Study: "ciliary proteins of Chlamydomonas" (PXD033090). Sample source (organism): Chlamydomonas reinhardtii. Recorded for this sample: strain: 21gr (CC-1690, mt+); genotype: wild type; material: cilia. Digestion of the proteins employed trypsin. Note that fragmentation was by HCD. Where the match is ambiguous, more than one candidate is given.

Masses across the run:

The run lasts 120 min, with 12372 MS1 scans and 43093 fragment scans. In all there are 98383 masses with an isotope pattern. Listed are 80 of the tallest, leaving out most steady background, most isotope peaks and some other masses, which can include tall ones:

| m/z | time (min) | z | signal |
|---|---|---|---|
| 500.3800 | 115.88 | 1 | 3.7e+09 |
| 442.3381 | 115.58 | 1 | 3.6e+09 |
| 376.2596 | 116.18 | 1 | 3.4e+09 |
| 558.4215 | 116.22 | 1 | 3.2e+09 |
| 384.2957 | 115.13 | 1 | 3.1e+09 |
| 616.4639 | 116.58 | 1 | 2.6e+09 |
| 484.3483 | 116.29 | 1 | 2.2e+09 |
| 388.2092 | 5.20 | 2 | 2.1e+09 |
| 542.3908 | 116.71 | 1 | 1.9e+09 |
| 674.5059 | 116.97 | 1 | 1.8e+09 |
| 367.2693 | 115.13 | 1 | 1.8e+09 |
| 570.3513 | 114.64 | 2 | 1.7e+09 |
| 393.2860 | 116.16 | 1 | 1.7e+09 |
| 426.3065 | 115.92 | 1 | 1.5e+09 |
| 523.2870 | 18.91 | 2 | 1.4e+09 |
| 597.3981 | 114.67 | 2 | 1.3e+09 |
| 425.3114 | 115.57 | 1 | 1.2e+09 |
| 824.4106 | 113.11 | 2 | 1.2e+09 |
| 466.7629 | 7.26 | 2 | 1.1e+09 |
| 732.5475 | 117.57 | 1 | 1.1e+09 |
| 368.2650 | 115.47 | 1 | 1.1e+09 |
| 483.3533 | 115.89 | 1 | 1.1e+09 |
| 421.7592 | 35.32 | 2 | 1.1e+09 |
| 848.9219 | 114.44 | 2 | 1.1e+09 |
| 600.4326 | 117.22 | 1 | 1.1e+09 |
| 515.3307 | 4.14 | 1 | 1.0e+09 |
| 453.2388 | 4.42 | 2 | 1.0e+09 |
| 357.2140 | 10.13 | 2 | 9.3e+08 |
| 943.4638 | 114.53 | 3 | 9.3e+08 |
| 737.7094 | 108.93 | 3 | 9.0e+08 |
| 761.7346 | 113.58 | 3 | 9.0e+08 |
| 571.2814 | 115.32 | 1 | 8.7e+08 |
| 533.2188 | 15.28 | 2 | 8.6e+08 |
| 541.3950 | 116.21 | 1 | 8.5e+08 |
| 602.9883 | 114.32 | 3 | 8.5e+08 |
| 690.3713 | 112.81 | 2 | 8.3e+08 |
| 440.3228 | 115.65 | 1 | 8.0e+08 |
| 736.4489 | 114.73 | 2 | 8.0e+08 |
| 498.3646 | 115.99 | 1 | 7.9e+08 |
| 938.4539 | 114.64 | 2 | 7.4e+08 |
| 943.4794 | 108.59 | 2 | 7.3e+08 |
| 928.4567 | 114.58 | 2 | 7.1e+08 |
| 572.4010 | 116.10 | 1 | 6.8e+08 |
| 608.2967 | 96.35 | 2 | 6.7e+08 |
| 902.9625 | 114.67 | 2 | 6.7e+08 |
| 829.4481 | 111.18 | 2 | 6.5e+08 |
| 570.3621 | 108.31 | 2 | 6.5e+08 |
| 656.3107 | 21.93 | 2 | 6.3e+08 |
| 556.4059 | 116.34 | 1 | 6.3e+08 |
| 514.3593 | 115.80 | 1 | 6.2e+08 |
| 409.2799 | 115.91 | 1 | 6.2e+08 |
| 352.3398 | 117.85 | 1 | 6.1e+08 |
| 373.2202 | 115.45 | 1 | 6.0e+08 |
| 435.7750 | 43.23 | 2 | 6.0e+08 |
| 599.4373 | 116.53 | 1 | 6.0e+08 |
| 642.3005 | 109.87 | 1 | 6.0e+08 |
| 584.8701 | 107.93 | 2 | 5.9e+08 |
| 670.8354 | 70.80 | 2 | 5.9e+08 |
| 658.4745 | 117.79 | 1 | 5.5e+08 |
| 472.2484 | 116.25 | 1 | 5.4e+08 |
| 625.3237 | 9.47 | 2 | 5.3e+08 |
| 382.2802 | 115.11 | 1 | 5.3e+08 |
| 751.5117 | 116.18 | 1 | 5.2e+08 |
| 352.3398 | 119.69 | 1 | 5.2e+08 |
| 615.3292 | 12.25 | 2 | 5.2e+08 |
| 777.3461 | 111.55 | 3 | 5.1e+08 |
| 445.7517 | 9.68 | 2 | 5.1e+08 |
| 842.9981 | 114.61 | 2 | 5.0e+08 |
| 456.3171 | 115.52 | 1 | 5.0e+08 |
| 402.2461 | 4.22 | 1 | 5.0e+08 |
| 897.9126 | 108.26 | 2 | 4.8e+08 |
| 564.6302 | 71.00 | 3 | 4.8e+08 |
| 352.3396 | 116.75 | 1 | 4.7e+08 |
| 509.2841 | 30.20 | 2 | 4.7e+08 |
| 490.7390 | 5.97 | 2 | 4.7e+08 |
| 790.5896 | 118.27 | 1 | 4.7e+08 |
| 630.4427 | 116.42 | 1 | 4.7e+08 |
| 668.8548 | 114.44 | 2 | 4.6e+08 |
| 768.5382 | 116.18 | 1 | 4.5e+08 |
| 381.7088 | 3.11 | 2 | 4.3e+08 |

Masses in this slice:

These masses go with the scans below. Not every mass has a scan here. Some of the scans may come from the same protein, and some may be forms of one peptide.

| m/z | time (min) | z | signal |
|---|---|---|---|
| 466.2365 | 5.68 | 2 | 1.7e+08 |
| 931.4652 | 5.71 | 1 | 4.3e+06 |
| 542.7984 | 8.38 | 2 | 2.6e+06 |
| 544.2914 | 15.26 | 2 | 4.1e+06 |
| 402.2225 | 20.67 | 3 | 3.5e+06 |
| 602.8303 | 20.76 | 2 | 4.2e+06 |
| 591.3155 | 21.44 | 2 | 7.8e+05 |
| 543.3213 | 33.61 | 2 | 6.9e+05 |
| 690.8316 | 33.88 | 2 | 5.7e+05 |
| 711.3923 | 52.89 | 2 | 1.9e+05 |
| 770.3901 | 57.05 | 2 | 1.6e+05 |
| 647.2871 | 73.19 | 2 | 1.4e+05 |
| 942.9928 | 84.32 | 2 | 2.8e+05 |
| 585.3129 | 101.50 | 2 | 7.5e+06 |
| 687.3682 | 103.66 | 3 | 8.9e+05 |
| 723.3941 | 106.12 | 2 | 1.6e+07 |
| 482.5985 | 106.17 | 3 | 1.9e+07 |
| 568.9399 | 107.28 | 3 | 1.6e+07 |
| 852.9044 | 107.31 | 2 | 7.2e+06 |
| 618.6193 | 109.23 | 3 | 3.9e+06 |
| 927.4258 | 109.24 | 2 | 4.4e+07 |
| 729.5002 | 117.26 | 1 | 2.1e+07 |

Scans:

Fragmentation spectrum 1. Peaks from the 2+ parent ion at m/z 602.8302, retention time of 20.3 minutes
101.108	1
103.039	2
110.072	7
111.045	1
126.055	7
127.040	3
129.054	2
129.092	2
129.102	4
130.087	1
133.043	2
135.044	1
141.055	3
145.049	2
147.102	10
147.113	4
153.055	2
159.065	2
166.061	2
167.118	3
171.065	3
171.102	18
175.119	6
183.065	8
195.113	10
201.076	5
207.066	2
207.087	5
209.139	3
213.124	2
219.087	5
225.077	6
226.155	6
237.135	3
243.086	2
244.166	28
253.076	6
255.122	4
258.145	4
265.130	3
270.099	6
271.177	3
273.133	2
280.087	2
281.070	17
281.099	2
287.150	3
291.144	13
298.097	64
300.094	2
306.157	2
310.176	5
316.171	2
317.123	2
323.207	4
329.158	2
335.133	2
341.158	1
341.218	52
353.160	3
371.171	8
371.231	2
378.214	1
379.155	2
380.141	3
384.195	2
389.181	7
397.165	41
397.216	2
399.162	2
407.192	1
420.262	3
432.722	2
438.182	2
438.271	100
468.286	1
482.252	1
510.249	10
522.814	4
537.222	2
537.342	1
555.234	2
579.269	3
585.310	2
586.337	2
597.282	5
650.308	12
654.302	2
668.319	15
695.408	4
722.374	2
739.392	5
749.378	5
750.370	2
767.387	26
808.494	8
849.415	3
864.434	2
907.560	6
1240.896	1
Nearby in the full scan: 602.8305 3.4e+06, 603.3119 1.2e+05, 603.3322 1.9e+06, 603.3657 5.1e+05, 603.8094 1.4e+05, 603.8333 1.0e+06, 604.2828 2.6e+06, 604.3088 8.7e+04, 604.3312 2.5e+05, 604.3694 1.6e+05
Plausible peptides:
1. C(+57.02)HVISAVPPPK: 99%
From: adenylate kinase (CHLRE_01g029750v5, A0A2K3E6L7)
Fragment assignments: {"147.113": "y1", "244.166": "y2", "341.218": "y3", "438.271": "y4", "537.342": "y5", "695.408": "y7", "808.494": "y8", "907.560": "y9", "522.814": "y10 2+", "298.097": "b2", "397.165": "b3", "510.249": "b4", "597.282": "b5", "668.319": "b6", "767.387": "b7", "384.195": "b7 2+", "864.434": "b8", "432.722": "b8 2+", "129.102": "y1-H2O", "130.087": "y1-NH3", "226.155": "y2-H2O", "323.207": "y3-H2O", "420.262": "y4-H2O", "280.087": "b2-H2O", "379.155": "b3-H2O", "579.269": "b5-H2O", "650.308": "b6-H2O", "749.378": "b7-H2O", "133.043": "a1", "270.099": "a2", "482.252": "a4", "739.392": "a7", "167.118": "internal PP-CO", "195.113": "internal PP", "209.139": "internal HV-CO", "237.135": "internal HV", "258.145": "internal SAV", "371.231": "internal VISA", "101.108": "imm K", "110.072": "imm H"}

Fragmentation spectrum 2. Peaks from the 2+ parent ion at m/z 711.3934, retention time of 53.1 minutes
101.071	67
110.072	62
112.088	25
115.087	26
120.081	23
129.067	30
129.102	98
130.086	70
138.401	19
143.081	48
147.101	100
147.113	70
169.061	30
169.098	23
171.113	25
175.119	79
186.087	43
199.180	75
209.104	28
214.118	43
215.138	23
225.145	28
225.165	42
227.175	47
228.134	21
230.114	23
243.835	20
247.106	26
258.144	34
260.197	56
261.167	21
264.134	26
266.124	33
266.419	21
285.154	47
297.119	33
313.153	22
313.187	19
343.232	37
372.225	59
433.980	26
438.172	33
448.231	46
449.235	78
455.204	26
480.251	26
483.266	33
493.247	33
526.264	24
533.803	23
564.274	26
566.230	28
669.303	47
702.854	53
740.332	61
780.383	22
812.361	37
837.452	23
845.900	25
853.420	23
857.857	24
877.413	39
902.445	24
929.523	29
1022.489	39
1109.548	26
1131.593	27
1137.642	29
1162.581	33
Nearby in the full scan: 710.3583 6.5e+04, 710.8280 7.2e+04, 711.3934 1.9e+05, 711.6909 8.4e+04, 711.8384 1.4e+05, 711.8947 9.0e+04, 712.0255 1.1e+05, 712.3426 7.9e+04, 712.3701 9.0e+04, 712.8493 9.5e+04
Plausible peptides:
1. AAAAAHALLQDEIK: 99%
From: Uncharacterized protein (CHLRE_12g542700v5, A0A2K3D6S4)
Fragment assignments: {"147.113": "y1", "260.197": "y2", "929.523": "y8", "533.803": "y9 2+", "1137.642": "y10", "143.081": "b2", "214.118": "b3", "285.154": "b4", "493.247": "b6", "1162.581": "b12", "129.102": "y1-H2O", "130.086": "y1-NH3", "115.087": "a2", "101.071": "imm Q", "110.072": "imm H"}

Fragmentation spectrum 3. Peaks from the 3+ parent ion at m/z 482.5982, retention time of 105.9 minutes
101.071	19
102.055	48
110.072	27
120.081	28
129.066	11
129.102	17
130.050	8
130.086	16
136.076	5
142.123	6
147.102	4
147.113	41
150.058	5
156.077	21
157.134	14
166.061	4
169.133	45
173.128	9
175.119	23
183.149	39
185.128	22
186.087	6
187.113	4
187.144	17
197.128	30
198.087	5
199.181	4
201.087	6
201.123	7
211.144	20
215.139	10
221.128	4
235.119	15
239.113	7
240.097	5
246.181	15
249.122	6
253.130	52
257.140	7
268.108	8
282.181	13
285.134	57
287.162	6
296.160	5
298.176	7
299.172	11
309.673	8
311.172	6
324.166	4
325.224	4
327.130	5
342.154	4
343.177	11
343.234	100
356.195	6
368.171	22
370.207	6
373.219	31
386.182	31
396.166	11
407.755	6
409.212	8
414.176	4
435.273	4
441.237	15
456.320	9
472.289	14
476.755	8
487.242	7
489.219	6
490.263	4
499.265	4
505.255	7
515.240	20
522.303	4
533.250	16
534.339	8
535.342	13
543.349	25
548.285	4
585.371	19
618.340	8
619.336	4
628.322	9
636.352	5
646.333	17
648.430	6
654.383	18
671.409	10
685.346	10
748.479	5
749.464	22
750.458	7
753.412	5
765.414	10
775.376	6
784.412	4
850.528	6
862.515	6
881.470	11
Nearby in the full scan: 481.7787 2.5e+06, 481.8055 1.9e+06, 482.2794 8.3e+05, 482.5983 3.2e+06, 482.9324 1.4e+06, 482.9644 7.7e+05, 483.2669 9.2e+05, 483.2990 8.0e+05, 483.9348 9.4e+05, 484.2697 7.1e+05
Plausible peptides:
1. FHTFLEQSLPVK: 99%
From: adenylate kinase (CHLRE_01g029750v5, A0A2K3E6L7)
Fragment assignments: {"147.113": "y1", "246.181": "y2", "343.234": "y3", "456.320": "y4", "543.349": "y5", "671.409": "y6", "285.134": "b2", "386.182": "b3", "533.250": "b4", "646.333": "b5", "775.376": "b6", "129.102": "y1-H2O", "130.086": "y1-NH3", "325.224": "y3-H2O", "654.383": "y6-NH3", "368.171": "b3-H2O", "515.240": "b4-H2O", "628.322": "b5-H2O", "257.140": "a2", "505.255": "a4", "618.340": "a5", "298.176": "internal SLP", "499.265": "internal HTFL", "101.071": "imm Q", "102.055": "imm E", "110.072": "imm H", "120.081": "imm F"}
Looks chimeric with: ILHSINALLVPTR, charge 3, m/z 482.97; its peaks: y1 175.119, y3 373.219, y4 472.289, y5 585.371, b8 862.515

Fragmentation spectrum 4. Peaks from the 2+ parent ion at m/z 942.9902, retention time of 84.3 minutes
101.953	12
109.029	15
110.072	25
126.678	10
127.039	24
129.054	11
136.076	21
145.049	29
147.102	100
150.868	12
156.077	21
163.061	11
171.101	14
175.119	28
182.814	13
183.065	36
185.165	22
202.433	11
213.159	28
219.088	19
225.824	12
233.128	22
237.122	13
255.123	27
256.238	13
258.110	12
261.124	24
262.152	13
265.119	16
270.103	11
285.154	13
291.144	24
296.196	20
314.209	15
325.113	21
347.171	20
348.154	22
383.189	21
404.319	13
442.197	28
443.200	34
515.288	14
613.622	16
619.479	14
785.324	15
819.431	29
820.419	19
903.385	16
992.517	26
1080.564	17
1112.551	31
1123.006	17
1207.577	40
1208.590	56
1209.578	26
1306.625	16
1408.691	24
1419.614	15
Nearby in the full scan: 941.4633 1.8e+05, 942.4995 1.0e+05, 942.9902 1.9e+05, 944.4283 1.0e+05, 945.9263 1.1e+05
Plausible peptides:
1. VITYTVTDTAGATSQISR picked at isotope +1: 40%
2. VITYTVTDTAGATSQ(+0.98)ISR: 35%
The 1 Da shift has two readings: isotope or deamidation.
From: C-type lectin domain-containing protein (CHLRE_06g309951v5, A0A2K3DRP3), if the peptide is right
Fragment assignments, assuming the first: {"175.119": "y1", "262.152": "y2", "819.431": "y8", "1207.577": "y12", "213.159": "b2", "314.209": "b3", "296.196": "b3-H2O", "185.165": "a2", "136.076": "imm Y", "1208.590": "y12 iso1"}

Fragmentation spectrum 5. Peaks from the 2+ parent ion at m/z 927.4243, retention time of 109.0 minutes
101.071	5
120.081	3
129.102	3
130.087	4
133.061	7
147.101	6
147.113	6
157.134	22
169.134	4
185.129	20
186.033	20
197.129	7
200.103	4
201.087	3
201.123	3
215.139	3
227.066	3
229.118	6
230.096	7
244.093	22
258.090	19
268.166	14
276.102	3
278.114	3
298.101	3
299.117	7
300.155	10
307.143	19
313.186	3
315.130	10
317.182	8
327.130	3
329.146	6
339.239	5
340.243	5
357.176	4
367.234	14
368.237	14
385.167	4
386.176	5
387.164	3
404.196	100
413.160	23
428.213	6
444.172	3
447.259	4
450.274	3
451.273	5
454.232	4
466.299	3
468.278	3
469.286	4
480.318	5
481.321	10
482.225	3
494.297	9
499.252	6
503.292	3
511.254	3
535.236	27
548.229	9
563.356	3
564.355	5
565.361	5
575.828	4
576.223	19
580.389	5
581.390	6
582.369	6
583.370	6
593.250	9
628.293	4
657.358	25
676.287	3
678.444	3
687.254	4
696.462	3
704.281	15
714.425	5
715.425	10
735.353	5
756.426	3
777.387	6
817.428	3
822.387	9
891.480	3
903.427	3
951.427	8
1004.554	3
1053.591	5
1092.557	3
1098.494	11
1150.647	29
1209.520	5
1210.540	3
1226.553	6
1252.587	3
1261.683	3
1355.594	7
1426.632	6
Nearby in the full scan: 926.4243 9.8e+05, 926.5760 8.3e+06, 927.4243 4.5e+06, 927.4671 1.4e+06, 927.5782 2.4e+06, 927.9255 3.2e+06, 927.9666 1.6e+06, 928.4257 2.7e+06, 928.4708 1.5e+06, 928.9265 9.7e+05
Plausible peptides:
1. ALDQAEQFESSIMPC(+57.02)K: 99%
From: adenylate kinase (CHLRE_01g029750v5, A0A2K3E6L7)
Fragment assignments: {"147.113": "y1", "307.143": "y2", "404.196": "y3", "535.236": "y4", "735.353": "y6", "822.387": "y7", "951.427": "y8", "1098.494": "y9", "1226.553": "y10", "1355.594": "y11", "1426.632": "y12", "185.129": "b2", "300.155": "b3", "428.213": "b4", "499.252": "b5", "628.293": "b6", "903.427": "b8", "129.102": "y1-H2O", "130.087": "y1-NH3", "1209.520": "y10-NH3", "482.225": "b5-NH3", "157.134": "a2", "315.130": "internal DQA", "329.146": "internal QAE", "357.176": "internal LDQ", "444.172": "internal DQAE", "101.071": "imm Q", "120.081": "imm F"}

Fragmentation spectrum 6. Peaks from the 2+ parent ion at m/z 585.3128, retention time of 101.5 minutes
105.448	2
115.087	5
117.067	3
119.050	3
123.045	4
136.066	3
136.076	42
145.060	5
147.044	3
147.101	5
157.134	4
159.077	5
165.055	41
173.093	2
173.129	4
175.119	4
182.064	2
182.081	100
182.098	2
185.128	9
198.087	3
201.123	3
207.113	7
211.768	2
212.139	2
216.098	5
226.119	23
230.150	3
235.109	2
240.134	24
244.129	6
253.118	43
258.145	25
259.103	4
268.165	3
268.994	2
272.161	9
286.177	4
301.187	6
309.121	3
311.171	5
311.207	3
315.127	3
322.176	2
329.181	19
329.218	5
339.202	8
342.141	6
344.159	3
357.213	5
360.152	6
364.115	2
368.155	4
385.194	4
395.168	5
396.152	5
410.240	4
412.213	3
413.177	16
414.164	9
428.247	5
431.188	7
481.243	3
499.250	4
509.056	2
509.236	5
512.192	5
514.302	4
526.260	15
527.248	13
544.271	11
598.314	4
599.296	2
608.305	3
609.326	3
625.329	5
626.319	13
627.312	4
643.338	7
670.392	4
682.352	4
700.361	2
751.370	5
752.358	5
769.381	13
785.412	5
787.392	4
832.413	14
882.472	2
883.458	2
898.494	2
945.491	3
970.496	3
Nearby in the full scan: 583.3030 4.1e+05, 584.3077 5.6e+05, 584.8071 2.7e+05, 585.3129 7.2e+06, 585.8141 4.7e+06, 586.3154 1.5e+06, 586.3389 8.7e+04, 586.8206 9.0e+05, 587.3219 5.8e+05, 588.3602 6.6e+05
Plausible peptides: no reliable match

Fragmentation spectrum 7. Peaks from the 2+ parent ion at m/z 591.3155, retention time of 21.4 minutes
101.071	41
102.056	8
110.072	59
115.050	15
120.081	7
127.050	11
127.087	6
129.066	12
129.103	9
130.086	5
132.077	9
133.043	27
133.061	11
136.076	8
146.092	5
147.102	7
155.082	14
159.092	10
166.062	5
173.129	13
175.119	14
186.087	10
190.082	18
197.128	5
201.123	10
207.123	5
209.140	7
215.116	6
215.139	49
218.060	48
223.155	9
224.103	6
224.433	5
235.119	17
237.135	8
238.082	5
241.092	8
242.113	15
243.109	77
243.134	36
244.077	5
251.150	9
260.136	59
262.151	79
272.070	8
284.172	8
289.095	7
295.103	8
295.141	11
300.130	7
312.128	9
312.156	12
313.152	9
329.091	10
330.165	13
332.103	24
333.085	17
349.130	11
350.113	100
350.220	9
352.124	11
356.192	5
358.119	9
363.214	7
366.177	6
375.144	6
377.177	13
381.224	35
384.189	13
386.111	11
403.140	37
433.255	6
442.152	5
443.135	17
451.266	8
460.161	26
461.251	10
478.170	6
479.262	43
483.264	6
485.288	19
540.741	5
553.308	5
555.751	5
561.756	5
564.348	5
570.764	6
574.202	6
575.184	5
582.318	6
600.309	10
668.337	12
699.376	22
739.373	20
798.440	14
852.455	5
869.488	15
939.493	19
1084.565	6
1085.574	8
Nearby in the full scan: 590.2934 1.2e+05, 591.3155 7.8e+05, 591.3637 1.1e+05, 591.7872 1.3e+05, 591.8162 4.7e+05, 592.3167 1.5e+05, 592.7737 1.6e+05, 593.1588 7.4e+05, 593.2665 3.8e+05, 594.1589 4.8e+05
Plausible peptides:
1. PGSAAVVDAAPAR: 90%
From: C-type lectin domain-containing protein (CHLRE_06g309951v5, A0A2K3DRP3)
Fragment assignments: {"175.119": "y1", "485.288": "y5", "600.309": "y6", "699.376": "y7", "798.440": "y8", "869.488": "y9", "1084.565": "y12", "155.082": "b2", "242.113": "b3", "313.152": "b4", "384.189": "b5", "483.264": "b6", "582.318": "b7", "852.455": "y9-NH3", "224.103": "b3-H2O", "295.141": "b4-H2O", "366.177": "b5-H2O", "127.087": "a2", "356.192": "a5", "1085.574": "y12 iso1"}

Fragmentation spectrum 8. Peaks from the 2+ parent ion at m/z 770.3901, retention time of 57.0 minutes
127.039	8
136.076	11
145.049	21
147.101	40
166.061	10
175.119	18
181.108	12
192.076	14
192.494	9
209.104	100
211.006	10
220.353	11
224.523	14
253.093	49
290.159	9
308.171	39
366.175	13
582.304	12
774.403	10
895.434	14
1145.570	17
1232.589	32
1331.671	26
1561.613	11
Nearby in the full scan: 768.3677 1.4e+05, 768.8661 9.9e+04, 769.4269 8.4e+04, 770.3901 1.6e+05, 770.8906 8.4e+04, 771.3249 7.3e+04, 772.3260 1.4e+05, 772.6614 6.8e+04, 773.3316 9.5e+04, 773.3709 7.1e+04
Plausible peptides:
1. AHVSELESELAAQR: 90%
From: Uncharacterized protein (CHLRE_12g542700v5, A0A2K3D6S4)
Fragment assignments: {"175.119": "y1", "774.403": "y7", "1145.570": "y10", "1232.589": "y11", "1331.671": "y12", "209.104": "b2", "308.171": "b3", "290.159": "b3-H2O", "181.108": "a2"}

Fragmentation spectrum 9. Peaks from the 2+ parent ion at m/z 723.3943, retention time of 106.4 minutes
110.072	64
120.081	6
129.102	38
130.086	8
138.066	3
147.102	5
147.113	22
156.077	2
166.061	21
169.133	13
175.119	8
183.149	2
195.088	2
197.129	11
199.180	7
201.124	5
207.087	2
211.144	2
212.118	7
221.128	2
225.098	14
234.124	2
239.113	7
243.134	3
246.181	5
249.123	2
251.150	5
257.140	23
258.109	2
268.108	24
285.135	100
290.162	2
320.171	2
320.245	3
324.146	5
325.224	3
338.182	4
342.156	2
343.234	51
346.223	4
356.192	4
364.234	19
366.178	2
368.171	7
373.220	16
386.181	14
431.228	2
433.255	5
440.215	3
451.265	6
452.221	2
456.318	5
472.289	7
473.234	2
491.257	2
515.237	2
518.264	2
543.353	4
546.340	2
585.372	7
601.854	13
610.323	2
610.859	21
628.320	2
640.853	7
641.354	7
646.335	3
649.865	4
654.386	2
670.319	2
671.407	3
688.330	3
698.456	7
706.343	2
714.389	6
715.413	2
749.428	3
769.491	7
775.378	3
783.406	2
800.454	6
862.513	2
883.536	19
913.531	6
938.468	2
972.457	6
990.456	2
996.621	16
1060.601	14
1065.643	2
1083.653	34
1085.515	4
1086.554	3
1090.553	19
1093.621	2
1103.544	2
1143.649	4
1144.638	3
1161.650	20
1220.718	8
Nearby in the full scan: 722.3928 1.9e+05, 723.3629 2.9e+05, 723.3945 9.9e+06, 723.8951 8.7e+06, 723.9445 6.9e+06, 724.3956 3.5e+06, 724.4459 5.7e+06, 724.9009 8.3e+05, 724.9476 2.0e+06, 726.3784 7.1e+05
Same neutral mass as scan 3, in a different charge state and at about the same time. Shared peaks include scan 3's b5, b6, y1, y2, y3, y4, y5 and y6.
Plausible peptides:
1. FHTFLEQSLPVK: 99%
From: adenylate kinase (CHLRE_01g029750v5, A0A2K3E6L7)
Fragment assignments: {"147.113": "y1", "246.181": "y2", "343.234": "y3", "456.318": "y4", "543.353": "y5", "671.407": "y6", "800.454": "y7", "913.531": "y8", "1060.601": "y9", "1161.650": "y10", "649.865": "y11 2+", "285.135": "b2", "386.181": "b3", "646.335": "b5", "775.378": "b6", "452.221": "b7 2+", "990.456": "b8", "1103.544": "b9", "129.102": "y1-H2O", "130.086": "y1-NH3", "325.224": "y3-H2O", "654.386": "y6-NH3", "1143.649": "y10-H2O", "640.853": "y11-H2O 2+", "368.171": "b3-H2O", "515.237": "b4-H2O", "628.320": "b5-H2O", "972.457": "b8-H2O", "257.140": "a2", "714.389": "parent-H2O 2+", "169.133": "internal PV-CO", "183.149": "internal LP-CO", "197.129": "internal PV", "201.124": "internal SL", "211.144": "internal LP", "221.128": "internal TF-CO", "239.113": "internal HT", "243.134": "internal LE", "249.123": "internal TF", "258.109": "internal EQ", "518.264": "internal FLEQ", "110.072": "imm H", "120.081": "imm F", "641.354": "y11-H2O 2+ iso1"}
Looks chimeric with: ILHSINALLVPTR, charge 2, m/z 723.94; its peaks: y1 175.119, b3 364.234, y3 373.220, b4 451.265, y4 472.289, y5 585.372, y6 698.456, b7 749.428, y7 769.491, b8 862.513, y8 883.536, y9 996.621, y10 1083.653, y11 1220.718

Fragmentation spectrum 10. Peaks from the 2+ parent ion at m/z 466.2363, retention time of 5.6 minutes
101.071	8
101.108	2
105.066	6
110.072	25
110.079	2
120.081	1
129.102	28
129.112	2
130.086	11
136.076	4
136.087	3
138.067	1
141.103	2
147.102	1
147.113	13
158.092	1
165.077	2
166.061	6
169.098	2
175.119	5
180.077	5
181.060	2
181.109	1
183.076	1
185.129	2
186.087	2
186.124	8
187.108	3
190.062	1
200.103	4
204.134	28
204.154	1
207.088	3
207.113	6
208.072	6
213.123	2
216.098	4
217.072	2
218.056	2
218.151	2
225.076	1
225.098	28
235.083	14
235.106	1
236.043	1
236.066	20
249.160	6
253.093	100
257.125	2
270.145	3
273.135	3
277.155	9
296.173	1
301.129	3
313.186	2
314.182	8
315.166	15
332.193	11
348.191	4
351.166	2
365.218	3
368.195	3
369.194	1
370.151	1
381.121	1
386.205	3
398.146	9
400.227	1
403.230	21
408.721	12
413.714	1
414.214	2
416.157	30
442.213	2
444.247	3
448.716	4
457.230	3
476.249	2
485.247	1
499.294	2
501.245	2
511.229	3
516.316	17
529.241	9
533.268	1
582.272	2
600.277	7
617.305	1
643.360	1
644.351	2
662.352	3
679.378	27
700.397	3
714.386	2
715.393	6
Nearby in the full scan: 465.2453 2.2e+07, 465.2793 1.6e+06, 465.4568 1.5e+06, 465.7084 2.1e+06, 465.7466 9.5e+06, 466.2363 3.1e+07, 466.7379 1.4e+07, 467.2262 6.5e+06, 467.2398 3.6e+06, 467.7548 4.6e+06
Plausible peptides:
1. DHYLAQGK: 99%
From: adenylate kinase (CHLRE_01g029750v5, A0A2K3E6L7)
Fragment assignments: {"147.113": "y1", "204.134": "y2", "332.193": "y3", "403.230": "y4", "516.316": "y5", "679.378": "y6", "408.721": "y7 2+", "253.093": "b2", "416.157": "b3", "529.241": "b4", "600.277": "b5", "129.102": "y1-H2O", "130.086": "y1-NH3", "186.124": "y2-H2O", "187.108": "y2-NH3", "314.182": "y3-H2O", "315.166": "y3-NH3", "386.205": "y4-NH3", "662.352": "y6-NH3", "235.083": "b2-H2O", "398.146": "b3-H2O", "511.229": "b4-H2O", "582.272": "b5-H2O", "225.098": "a2", "501.245": "a4", "457.230": "parent-H2O 2+", "158.092": "internal QG-CO", "185.129": "internal LA", "186.087": "internal QG", "200.103": "internal AQ", "249.160": "internal YL-CO", "257.125": "internal AQG", "273.135": "internal HY-CO", "277.155": "internal YL", "301.129": "internal HY", "313.186": "internal LAQ", "348.191": "internal YLA", "414.214": "internal HYL", "476.249": "internal YLAQ", "485.247": "internal HYLA", "101.071": "imm Q", "101.108": "imm K", "110.072": "imm H", "136.076": "imm Y"}

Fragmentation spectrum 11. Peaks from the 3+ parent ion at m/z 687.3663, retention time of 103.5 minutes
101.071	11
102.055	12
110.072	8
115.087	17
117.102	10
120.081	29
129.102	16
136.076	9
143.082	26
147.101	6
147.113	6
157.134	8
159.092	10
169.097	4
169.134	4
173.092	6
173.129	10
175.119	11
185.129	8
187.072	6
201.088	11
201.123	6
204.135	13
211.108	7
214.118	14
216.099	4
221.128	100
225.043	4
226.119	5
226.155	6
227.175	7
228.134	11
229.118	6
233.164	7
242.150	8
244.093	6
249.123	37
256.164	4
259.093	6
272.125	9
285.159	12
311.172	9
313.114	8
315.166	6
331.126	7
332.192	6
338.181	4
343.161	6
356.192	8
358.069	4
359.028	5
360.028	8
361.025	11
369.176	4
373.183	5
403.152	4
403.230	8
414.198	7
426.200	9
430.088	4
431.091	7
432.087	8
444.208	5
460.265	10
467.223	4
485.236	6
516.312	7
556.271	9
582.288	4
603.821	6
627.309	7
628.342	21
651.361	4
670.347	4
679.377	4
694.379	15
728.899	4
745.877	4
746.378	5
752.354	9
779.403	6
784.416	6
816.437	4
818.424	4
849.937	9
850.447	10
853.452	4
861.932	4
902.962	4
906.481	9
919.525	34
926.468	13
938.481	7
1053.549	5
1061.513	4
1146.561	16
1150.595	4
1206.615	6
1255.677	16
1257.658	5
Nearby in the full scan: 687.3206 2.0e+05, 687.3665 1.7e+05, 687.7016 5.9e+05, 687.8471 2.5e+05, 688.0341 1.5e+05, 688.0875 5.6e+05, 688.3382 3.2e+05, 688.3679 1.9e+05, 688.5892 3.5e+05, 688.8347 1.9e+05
Compared with scan 10, the neutral mass is about 1128.62 Da heavier. The peaks in common include that scan's y1, y2, y3, y4, y5 and y6.
Plausible peptides:
1. TFLDQSLPVKDHYLAQGK: 99%
From: adenylate kinase (CHLRE_01g029750v5, A0A2K3E6L7)
Fragment assignments: {"147.113": "y1", "204.135": "y2", "332.192": "y3", "403.230": "y4", "516.312": "y5", "679.377": "y6", "816.437": "y7", "1255.677": "y11", "628.342": "y11 2+", "849.937": "y15 2+", "906.481": "y16 2+", "249.123": "b2", "129.102": "y1-H2O", "315.166": "y3-NH3", "221.128": "a2", "313.114": "internal DQS-H2O", "331.126": "internal DQS", "444.208": "internal LDQS", "101.071": "imm Q", "110.072": "imm H", "120.081": "imm F", "136.076": "imm Y"}
Looks chimeric with: AAEAAAAAAAEESGEEITADPKPHVWR, charge 4, m/z 687.84; its peaks: b2 143.082, y1 175.119, b3 272.125, b4 343.161, b5 414.198, y3 460.265, b6 485.236, b7 556.271, b8 627.309, y5 694.379, y7 919.525

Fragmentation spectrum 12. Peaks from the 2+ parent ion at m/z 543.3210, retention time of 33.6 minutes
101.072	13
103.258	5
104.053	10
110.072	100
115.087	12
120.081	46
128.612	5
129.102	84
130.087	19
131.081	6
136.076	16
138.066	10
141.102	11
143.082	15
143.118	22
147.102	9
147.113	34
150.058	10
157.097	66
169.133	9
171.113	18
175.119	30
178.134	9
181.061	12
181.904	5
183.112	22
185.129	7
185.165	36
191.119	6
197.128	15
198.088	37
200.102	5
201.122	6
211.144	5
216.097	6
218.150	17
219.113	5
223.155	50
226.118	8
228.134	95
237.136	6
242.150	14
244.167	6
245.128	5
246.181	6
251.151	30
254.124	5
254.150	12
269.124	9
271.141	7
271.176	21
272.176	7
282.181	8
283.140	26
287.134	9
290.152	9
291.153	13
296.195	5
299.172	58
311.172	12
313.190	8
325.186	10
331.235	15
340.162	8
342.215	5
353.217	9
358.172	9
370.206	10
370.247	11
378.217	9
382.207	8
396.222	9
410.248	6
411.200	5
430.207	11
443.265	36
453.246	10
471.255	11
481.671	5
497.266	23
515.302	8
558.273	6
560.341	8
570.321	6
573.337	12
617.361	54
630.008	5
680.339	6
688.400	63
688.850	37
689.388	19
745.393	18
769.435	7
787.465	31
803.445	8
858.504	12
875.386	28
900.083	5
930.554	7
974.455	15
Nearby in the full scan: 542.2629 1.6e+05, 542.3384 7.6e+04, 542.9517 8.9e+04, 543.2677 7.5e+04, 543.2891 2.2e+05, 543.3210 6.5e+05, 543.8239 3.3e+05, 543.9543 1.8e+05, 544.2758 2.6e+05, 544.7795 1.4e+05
Plausible peptides:
1. GVAAVAGGTALAK: 99%
From: C-type lectin domain-containing protein (CHLRE_06g309951v5, A0A2K3DRP3)
Fragment assignments: {"147.113": "y1", "218.150": "y2", "331.235": "y3", "560.341": "y6", "617.361": "y7", "688.400": "y8", "787.465": "y9", "858.504": "y10", "157.097": "b2", "228.134": "b3", "299.172": "b4", "130.087": "y1-NH3", "201.122": "y2-NH3", "129.102": "a2", "271.176": "a4", "198.088": "internal GGT-H2O", "216.097": "internal GGT", "242.150": "internal VAA", "287.134": "internal AGGT", "313.190": "internal AAVA"}

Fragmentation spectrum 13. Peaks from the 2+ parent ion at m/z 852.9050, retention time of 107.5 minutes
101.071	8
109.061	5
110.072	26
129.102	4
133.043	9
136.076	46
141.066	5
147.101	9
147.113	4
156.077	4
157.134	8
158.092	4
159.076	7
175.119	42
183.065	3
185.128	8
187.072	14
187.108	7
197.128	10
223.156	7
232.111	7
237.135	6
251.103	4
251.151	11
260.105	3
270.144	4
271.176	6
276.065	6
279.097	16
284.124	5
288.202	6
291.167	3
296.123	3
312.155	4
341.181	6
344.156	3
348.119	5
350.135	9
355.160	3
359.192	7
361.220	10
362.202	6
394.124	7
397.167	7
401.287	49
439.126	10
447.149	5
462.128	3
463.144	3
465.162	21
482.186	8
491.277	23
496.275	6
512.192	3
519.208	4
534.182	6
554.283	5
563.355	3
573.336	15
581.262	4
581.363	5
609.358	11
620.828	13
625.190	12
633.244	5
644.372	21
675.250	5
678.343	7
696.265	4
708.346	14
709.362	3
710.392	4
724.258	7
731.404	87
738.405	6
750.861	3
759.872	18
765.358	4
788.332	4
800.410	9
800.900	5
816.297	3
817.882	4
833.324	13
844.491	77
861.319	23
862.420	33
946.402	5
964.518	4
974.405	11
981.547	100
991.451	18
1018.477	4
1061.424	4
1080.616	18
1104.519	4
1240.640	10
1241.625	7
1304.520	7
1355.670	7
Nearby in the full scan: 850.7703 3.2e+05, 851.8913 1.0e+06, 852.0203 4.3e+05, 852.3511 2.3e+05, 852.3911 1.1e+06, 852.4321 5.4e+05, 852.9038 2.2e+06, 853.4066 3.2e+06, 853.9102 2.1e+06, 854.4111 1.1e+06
Plausible peptides:
1. ADYDC(+57.02)VHLSAGDLLR: 99%
From: adenylate kinase (CHLRE_01g029750v5, A0A2K3E6L7)
Fragment assignments: {"175.119": "y1", "288.202": "y2", "401.287": "y3", "573.336": "y5", "644.372": "y6", "731.404": "y7", "844.491": "y8", "981.547": "y9", "491.277": "y9 2+", "1080.616": "y10", "1240.640": "y11", "620.828": "y11 2+", "1355.670": "y12", "678.343": "y12 2+", "759.872": "y13 2+", "187.072": "b2", "350.135": "b3", "465.162": "b4", "625.190": "b5", "724.258": "b6", "861.319": "b7", "974.405": "b8", "1304.520": "b12", "158.092": "y1-NH3", "271.176": "y2-NH3", "964.518": "y9-NH3", "750.861": "y13-H2O 2+", "447.149": "b4-H2O", "159.076": "a2", "696.265": "a6", "833.324": "a7", "946.402": "a8", "223.156": "internal HL-CO", "232.111": "internal C(+57.02)V-CO", "237.135": "internal VH", "251.103": "internal DY-CO", "251.151": "internal HL", "260.105": "internal C(+57.02)V", "276.065": "internal DC(+57.02)", "279.097": "internal DY", "394.124": "internal DYD", "397.167": "internal C(+57.02)VH", "439.126": "internal YDC(+57.02)", "512.192": "internal DC(+57.02)VH", "110.072": "imm H", "133.043": "imm C(cam)", "136.076": "imm Y"}

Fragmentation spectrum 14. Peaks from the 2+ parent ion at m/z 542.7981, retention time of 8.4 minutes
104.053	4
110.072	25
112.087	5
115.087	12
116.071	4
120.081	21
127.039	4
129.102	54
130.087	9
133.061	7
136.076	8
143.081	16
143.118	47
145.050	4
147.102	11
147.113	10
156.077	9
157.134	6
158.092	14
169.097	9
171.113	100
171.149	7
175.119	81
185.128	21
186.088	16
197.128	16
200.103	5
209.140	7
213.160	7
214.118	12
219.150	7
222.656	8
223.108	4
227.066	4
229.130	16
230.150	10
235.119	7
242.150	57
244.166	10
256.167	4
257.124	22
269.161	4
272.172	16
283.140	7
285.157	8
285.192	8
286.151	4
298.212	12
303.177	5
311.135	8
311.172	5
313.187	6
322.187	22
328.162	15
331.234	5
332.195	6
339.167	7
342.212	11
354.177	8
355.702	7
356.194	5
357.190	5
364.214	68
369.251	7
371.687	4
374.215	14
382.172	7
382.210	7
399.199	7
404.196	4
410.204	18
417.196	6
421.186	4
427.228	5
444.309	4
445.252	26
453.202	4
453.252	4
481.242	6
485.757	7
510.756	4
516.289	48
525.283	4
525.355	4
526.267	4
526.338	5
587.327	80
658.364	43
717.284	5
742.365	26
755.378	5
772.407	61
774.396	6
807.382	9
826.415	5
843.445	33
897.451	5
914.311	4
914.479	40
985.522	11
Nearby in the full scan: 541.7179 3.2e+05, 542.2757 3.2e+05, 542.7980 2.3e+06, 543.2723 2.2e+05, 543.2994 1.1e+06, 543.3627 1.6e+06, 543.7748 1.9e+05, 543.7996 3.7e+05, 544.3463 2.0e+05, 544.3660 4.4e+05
Plausible peptides:
1. VAAANAAAAAQR: 99%
From: C-type lectin domain-containing protein (CHLRE_06g309951v5, A0A2K3DRP3)
Fragment assignments: {"175.119": "y1", "303.177": "y2", "374.215": "y3", "445.252": "y4", "516.289": "y5", "587.327": "y6", "658.364": "y7", "772.407": "y8", "843.445": "y9", "914.479": "y10", "985.522": "y11", "171.113": "b2", "242.150": "b3", "313.187": "b4", "427.228": "b5", "158.092": "y1-NH3", "286.151": "y2-NH3", "357.190": "y3-NH3", "755.378": "y8-NH3", "826.415": "y9-NH3", "897.451": "y10-NH3", "410.204": "b5-NH3", "481.242": "b6-NH3", "143.118": "a2", "285.192": "a4", "115.087": "internal AA-CO", "143.081": "internal AA", "186.088": "internal AN", "200.103": "internal AQ", "214.118": "internal AAA", "257.124": "internal AAN", "285.157": "internal AAAA", "328.162": "internal AAAN", "112.087": "imm R-NH3"}

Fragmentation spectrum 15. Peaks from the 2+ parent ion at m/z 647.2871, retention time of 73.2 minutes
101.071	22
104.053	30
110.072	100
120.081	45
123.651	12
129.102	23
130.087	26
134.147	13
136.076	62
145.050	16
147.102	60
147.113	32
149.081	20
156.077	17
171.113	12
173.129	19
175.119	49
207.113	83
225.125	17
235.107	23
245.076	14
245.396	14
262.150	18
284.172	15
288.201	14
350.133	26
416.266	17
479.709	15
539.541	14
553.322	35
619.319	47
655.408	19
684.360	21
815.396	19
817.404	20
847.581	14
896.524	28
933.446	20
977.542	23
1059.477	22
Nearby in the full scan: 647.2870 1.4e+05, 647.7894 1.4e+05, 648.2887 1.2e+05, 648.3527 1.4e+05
Plausible peptides:
1. SFDEMMHQLR: 90%
From: C-type lectin domain-containing protein (CHLRE_06g309951v5, A0A2K3DRP3)
Fragment assignments: {"175.119": "y1", "288.201": "y2", "416.266": "y3", "553.322": "y4", "684.360": "y5", "815.396": "y6", "1059.477": "y8", "235.107": "b2", "350.133": "b3", "207.113": "a2", "245.076": "internal DE", "101.071": "imm Q", "104.053": "imm M", "110.072": "imm H", "120.081": "imm F"}

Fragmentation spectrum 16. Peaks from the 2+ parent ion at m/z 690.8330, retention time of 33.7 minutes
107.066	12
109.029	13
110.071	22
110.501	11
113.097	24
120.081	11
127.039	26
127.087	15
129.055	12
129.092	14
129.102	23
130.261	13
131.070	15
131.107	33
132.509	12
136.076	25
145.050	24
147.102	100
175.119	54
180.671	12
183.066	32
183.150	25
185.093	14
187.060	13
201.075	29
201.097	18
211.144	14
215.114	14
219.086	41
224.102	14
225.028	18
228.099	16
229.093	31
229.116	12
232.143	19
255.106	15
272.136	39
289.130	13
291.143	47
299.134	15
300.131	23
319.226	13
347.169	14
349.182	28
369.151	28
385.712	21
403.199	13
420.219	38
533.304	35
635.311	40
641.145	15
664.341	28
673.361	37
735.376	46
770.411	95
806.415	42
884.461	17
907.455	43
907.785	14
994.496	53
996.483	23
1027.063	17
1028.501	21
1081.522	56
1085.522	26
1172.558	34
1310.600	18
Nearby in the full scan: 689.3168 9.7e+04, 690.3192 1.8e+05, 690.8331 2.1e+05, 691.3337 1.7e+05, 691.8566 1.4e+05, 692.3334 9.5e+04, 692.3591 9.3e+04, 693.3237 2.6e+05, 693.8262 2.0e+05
Plausible peptides:
1. GGGGASSTAAMLASSR: 99%
From: Uncharacterized protein (CHLRE_12g542700v5, A0A2K3D6S4)
Fragment assignments: {"175.119": "y1", "349.182": "y3", "420.219": "y4", "533.304": "y5", "664.341": "y6", "735.376": "y7", "806.415": "y8", "907.455": "y9", "994.496": "y10", "1081.522": "y11", "229.093": "b4", "300.131": "b5", "403.199": "y4-NH3", "369.151": "b6-H2O", "201.097": "a4", "272.136": "a5"}

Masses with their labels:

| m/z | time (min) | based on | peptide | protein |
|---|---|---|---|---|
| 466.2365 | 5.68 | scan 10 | DHYLAQGK | adenylate kinase (A0A2K3E6L7) |
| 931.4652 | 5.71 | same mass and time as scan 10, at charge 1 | DHYLAQGK | adenylate kinase (A0A2K3E6L7) |
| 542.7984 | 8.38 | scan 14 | VAAANAAAAAQR | C-type lectin domain-containing protein (A0A2K3DRP3) |
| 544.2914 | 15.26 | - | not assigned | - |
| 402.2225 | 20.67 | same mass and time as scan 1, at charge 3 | C(+57.02)HVISAVPPPK | adenylate kinase (A0A2K3E6L7) |
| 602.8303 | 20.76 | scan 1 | C(+57.02)HVISAVPPPK | adenylate kinase (A0A2K3E6L7) |
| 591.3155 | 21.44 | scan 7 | PGSAAVVDAAPAR | C-type lectin domain-containing protein (A0A2K3DRP3) |
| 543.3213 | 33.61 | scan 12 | GVAAVAGGTALAK | C-type lectin domain-containing protein (A0A2K3DRP3) |
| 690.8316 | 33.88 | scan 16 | GGGGASSTAAMLASSR | Uncharacterized protein (A0A2K3D6S4) |
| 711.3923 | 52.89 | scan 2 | AAAAAHALLQDEIK | Uncharacterized protein (A0A2K3D6S4) |
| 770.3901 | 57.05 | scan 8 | AHVSELESELAAQR | Uncharacterized protein (A0A2K3D6S4) |
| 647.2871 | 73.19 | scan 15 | SFDEMMHQLR | C-type lectin domain-containing protein (A0A2K3DRP3) |
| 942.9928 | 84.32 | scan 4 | VITYTVTDTAGATSQISR picked at isotope +1 (only a guess) | C-type lectin domain-containing protein (A0A2K3DRP3), if the peptide is right |
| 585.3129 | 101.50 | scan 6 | not assigned | - |
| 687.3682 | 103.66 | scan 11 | TFLDQSLPVKDHYLAQGK | adenylate kinase (A0A2K3E6L7) |
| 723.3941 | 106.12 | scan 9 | FHTFLEQSLPVK | adenylate kinase (A0A2K3E6L7) |
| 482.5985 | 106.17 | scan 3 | FHTFLEQSLPVK | adenylate kinase (A0A2K3E6L7) |
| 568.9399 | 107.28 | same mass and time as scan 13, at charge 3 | ADYDC(+57.02)VHLSAGDLLR | adenylate kinase (A0A2K3E6L7) |
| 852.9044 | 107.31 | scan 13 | ADYDC(+57.02)VHLSAGDLLR | adenylate kinase (A0A2K3E6L7) |
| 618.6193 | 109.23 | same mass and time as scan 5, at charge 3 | ALDQAEQFESSIMPC(+57.02)K | adenylate kinase (A0A2K3E6L7) |
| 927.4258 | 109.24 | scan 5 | ALDQAEQFESSIMPC(+57.02)K | adenylate kinase (A0A2K3E6L7) |
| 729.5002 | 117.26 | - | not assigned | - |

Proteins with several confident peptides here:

- Scans 1, 3, 5, 9, 10, 11 and 13: 6 peptides of adenylate kinase (CHLRE_01g029750v5, A0A2K3E6L7). These scans cover residues 588-603, 1081-1109, 1284-1295 and 1581-1595 of its 1747 residues.
- Scans 2, 8 and 16: 3 peptides of Uncharacterized protein (CHLRE_12g542700v5, A0A2K3D6S4). These scans cover residues 409-422, 895-908 and 1321-1336 of its 1736 residues.
- Scans 7, 12, 14 and 15: 4 peptides of C-type lectin domain-containing protein (CHLRE_06g309951v5, A0A2K3DRP3). These scans cover residues 6345-6357, 6479-6488, 7066-7077 and 7367-7379 of its 7988 residues. Scan 4 may belong here too.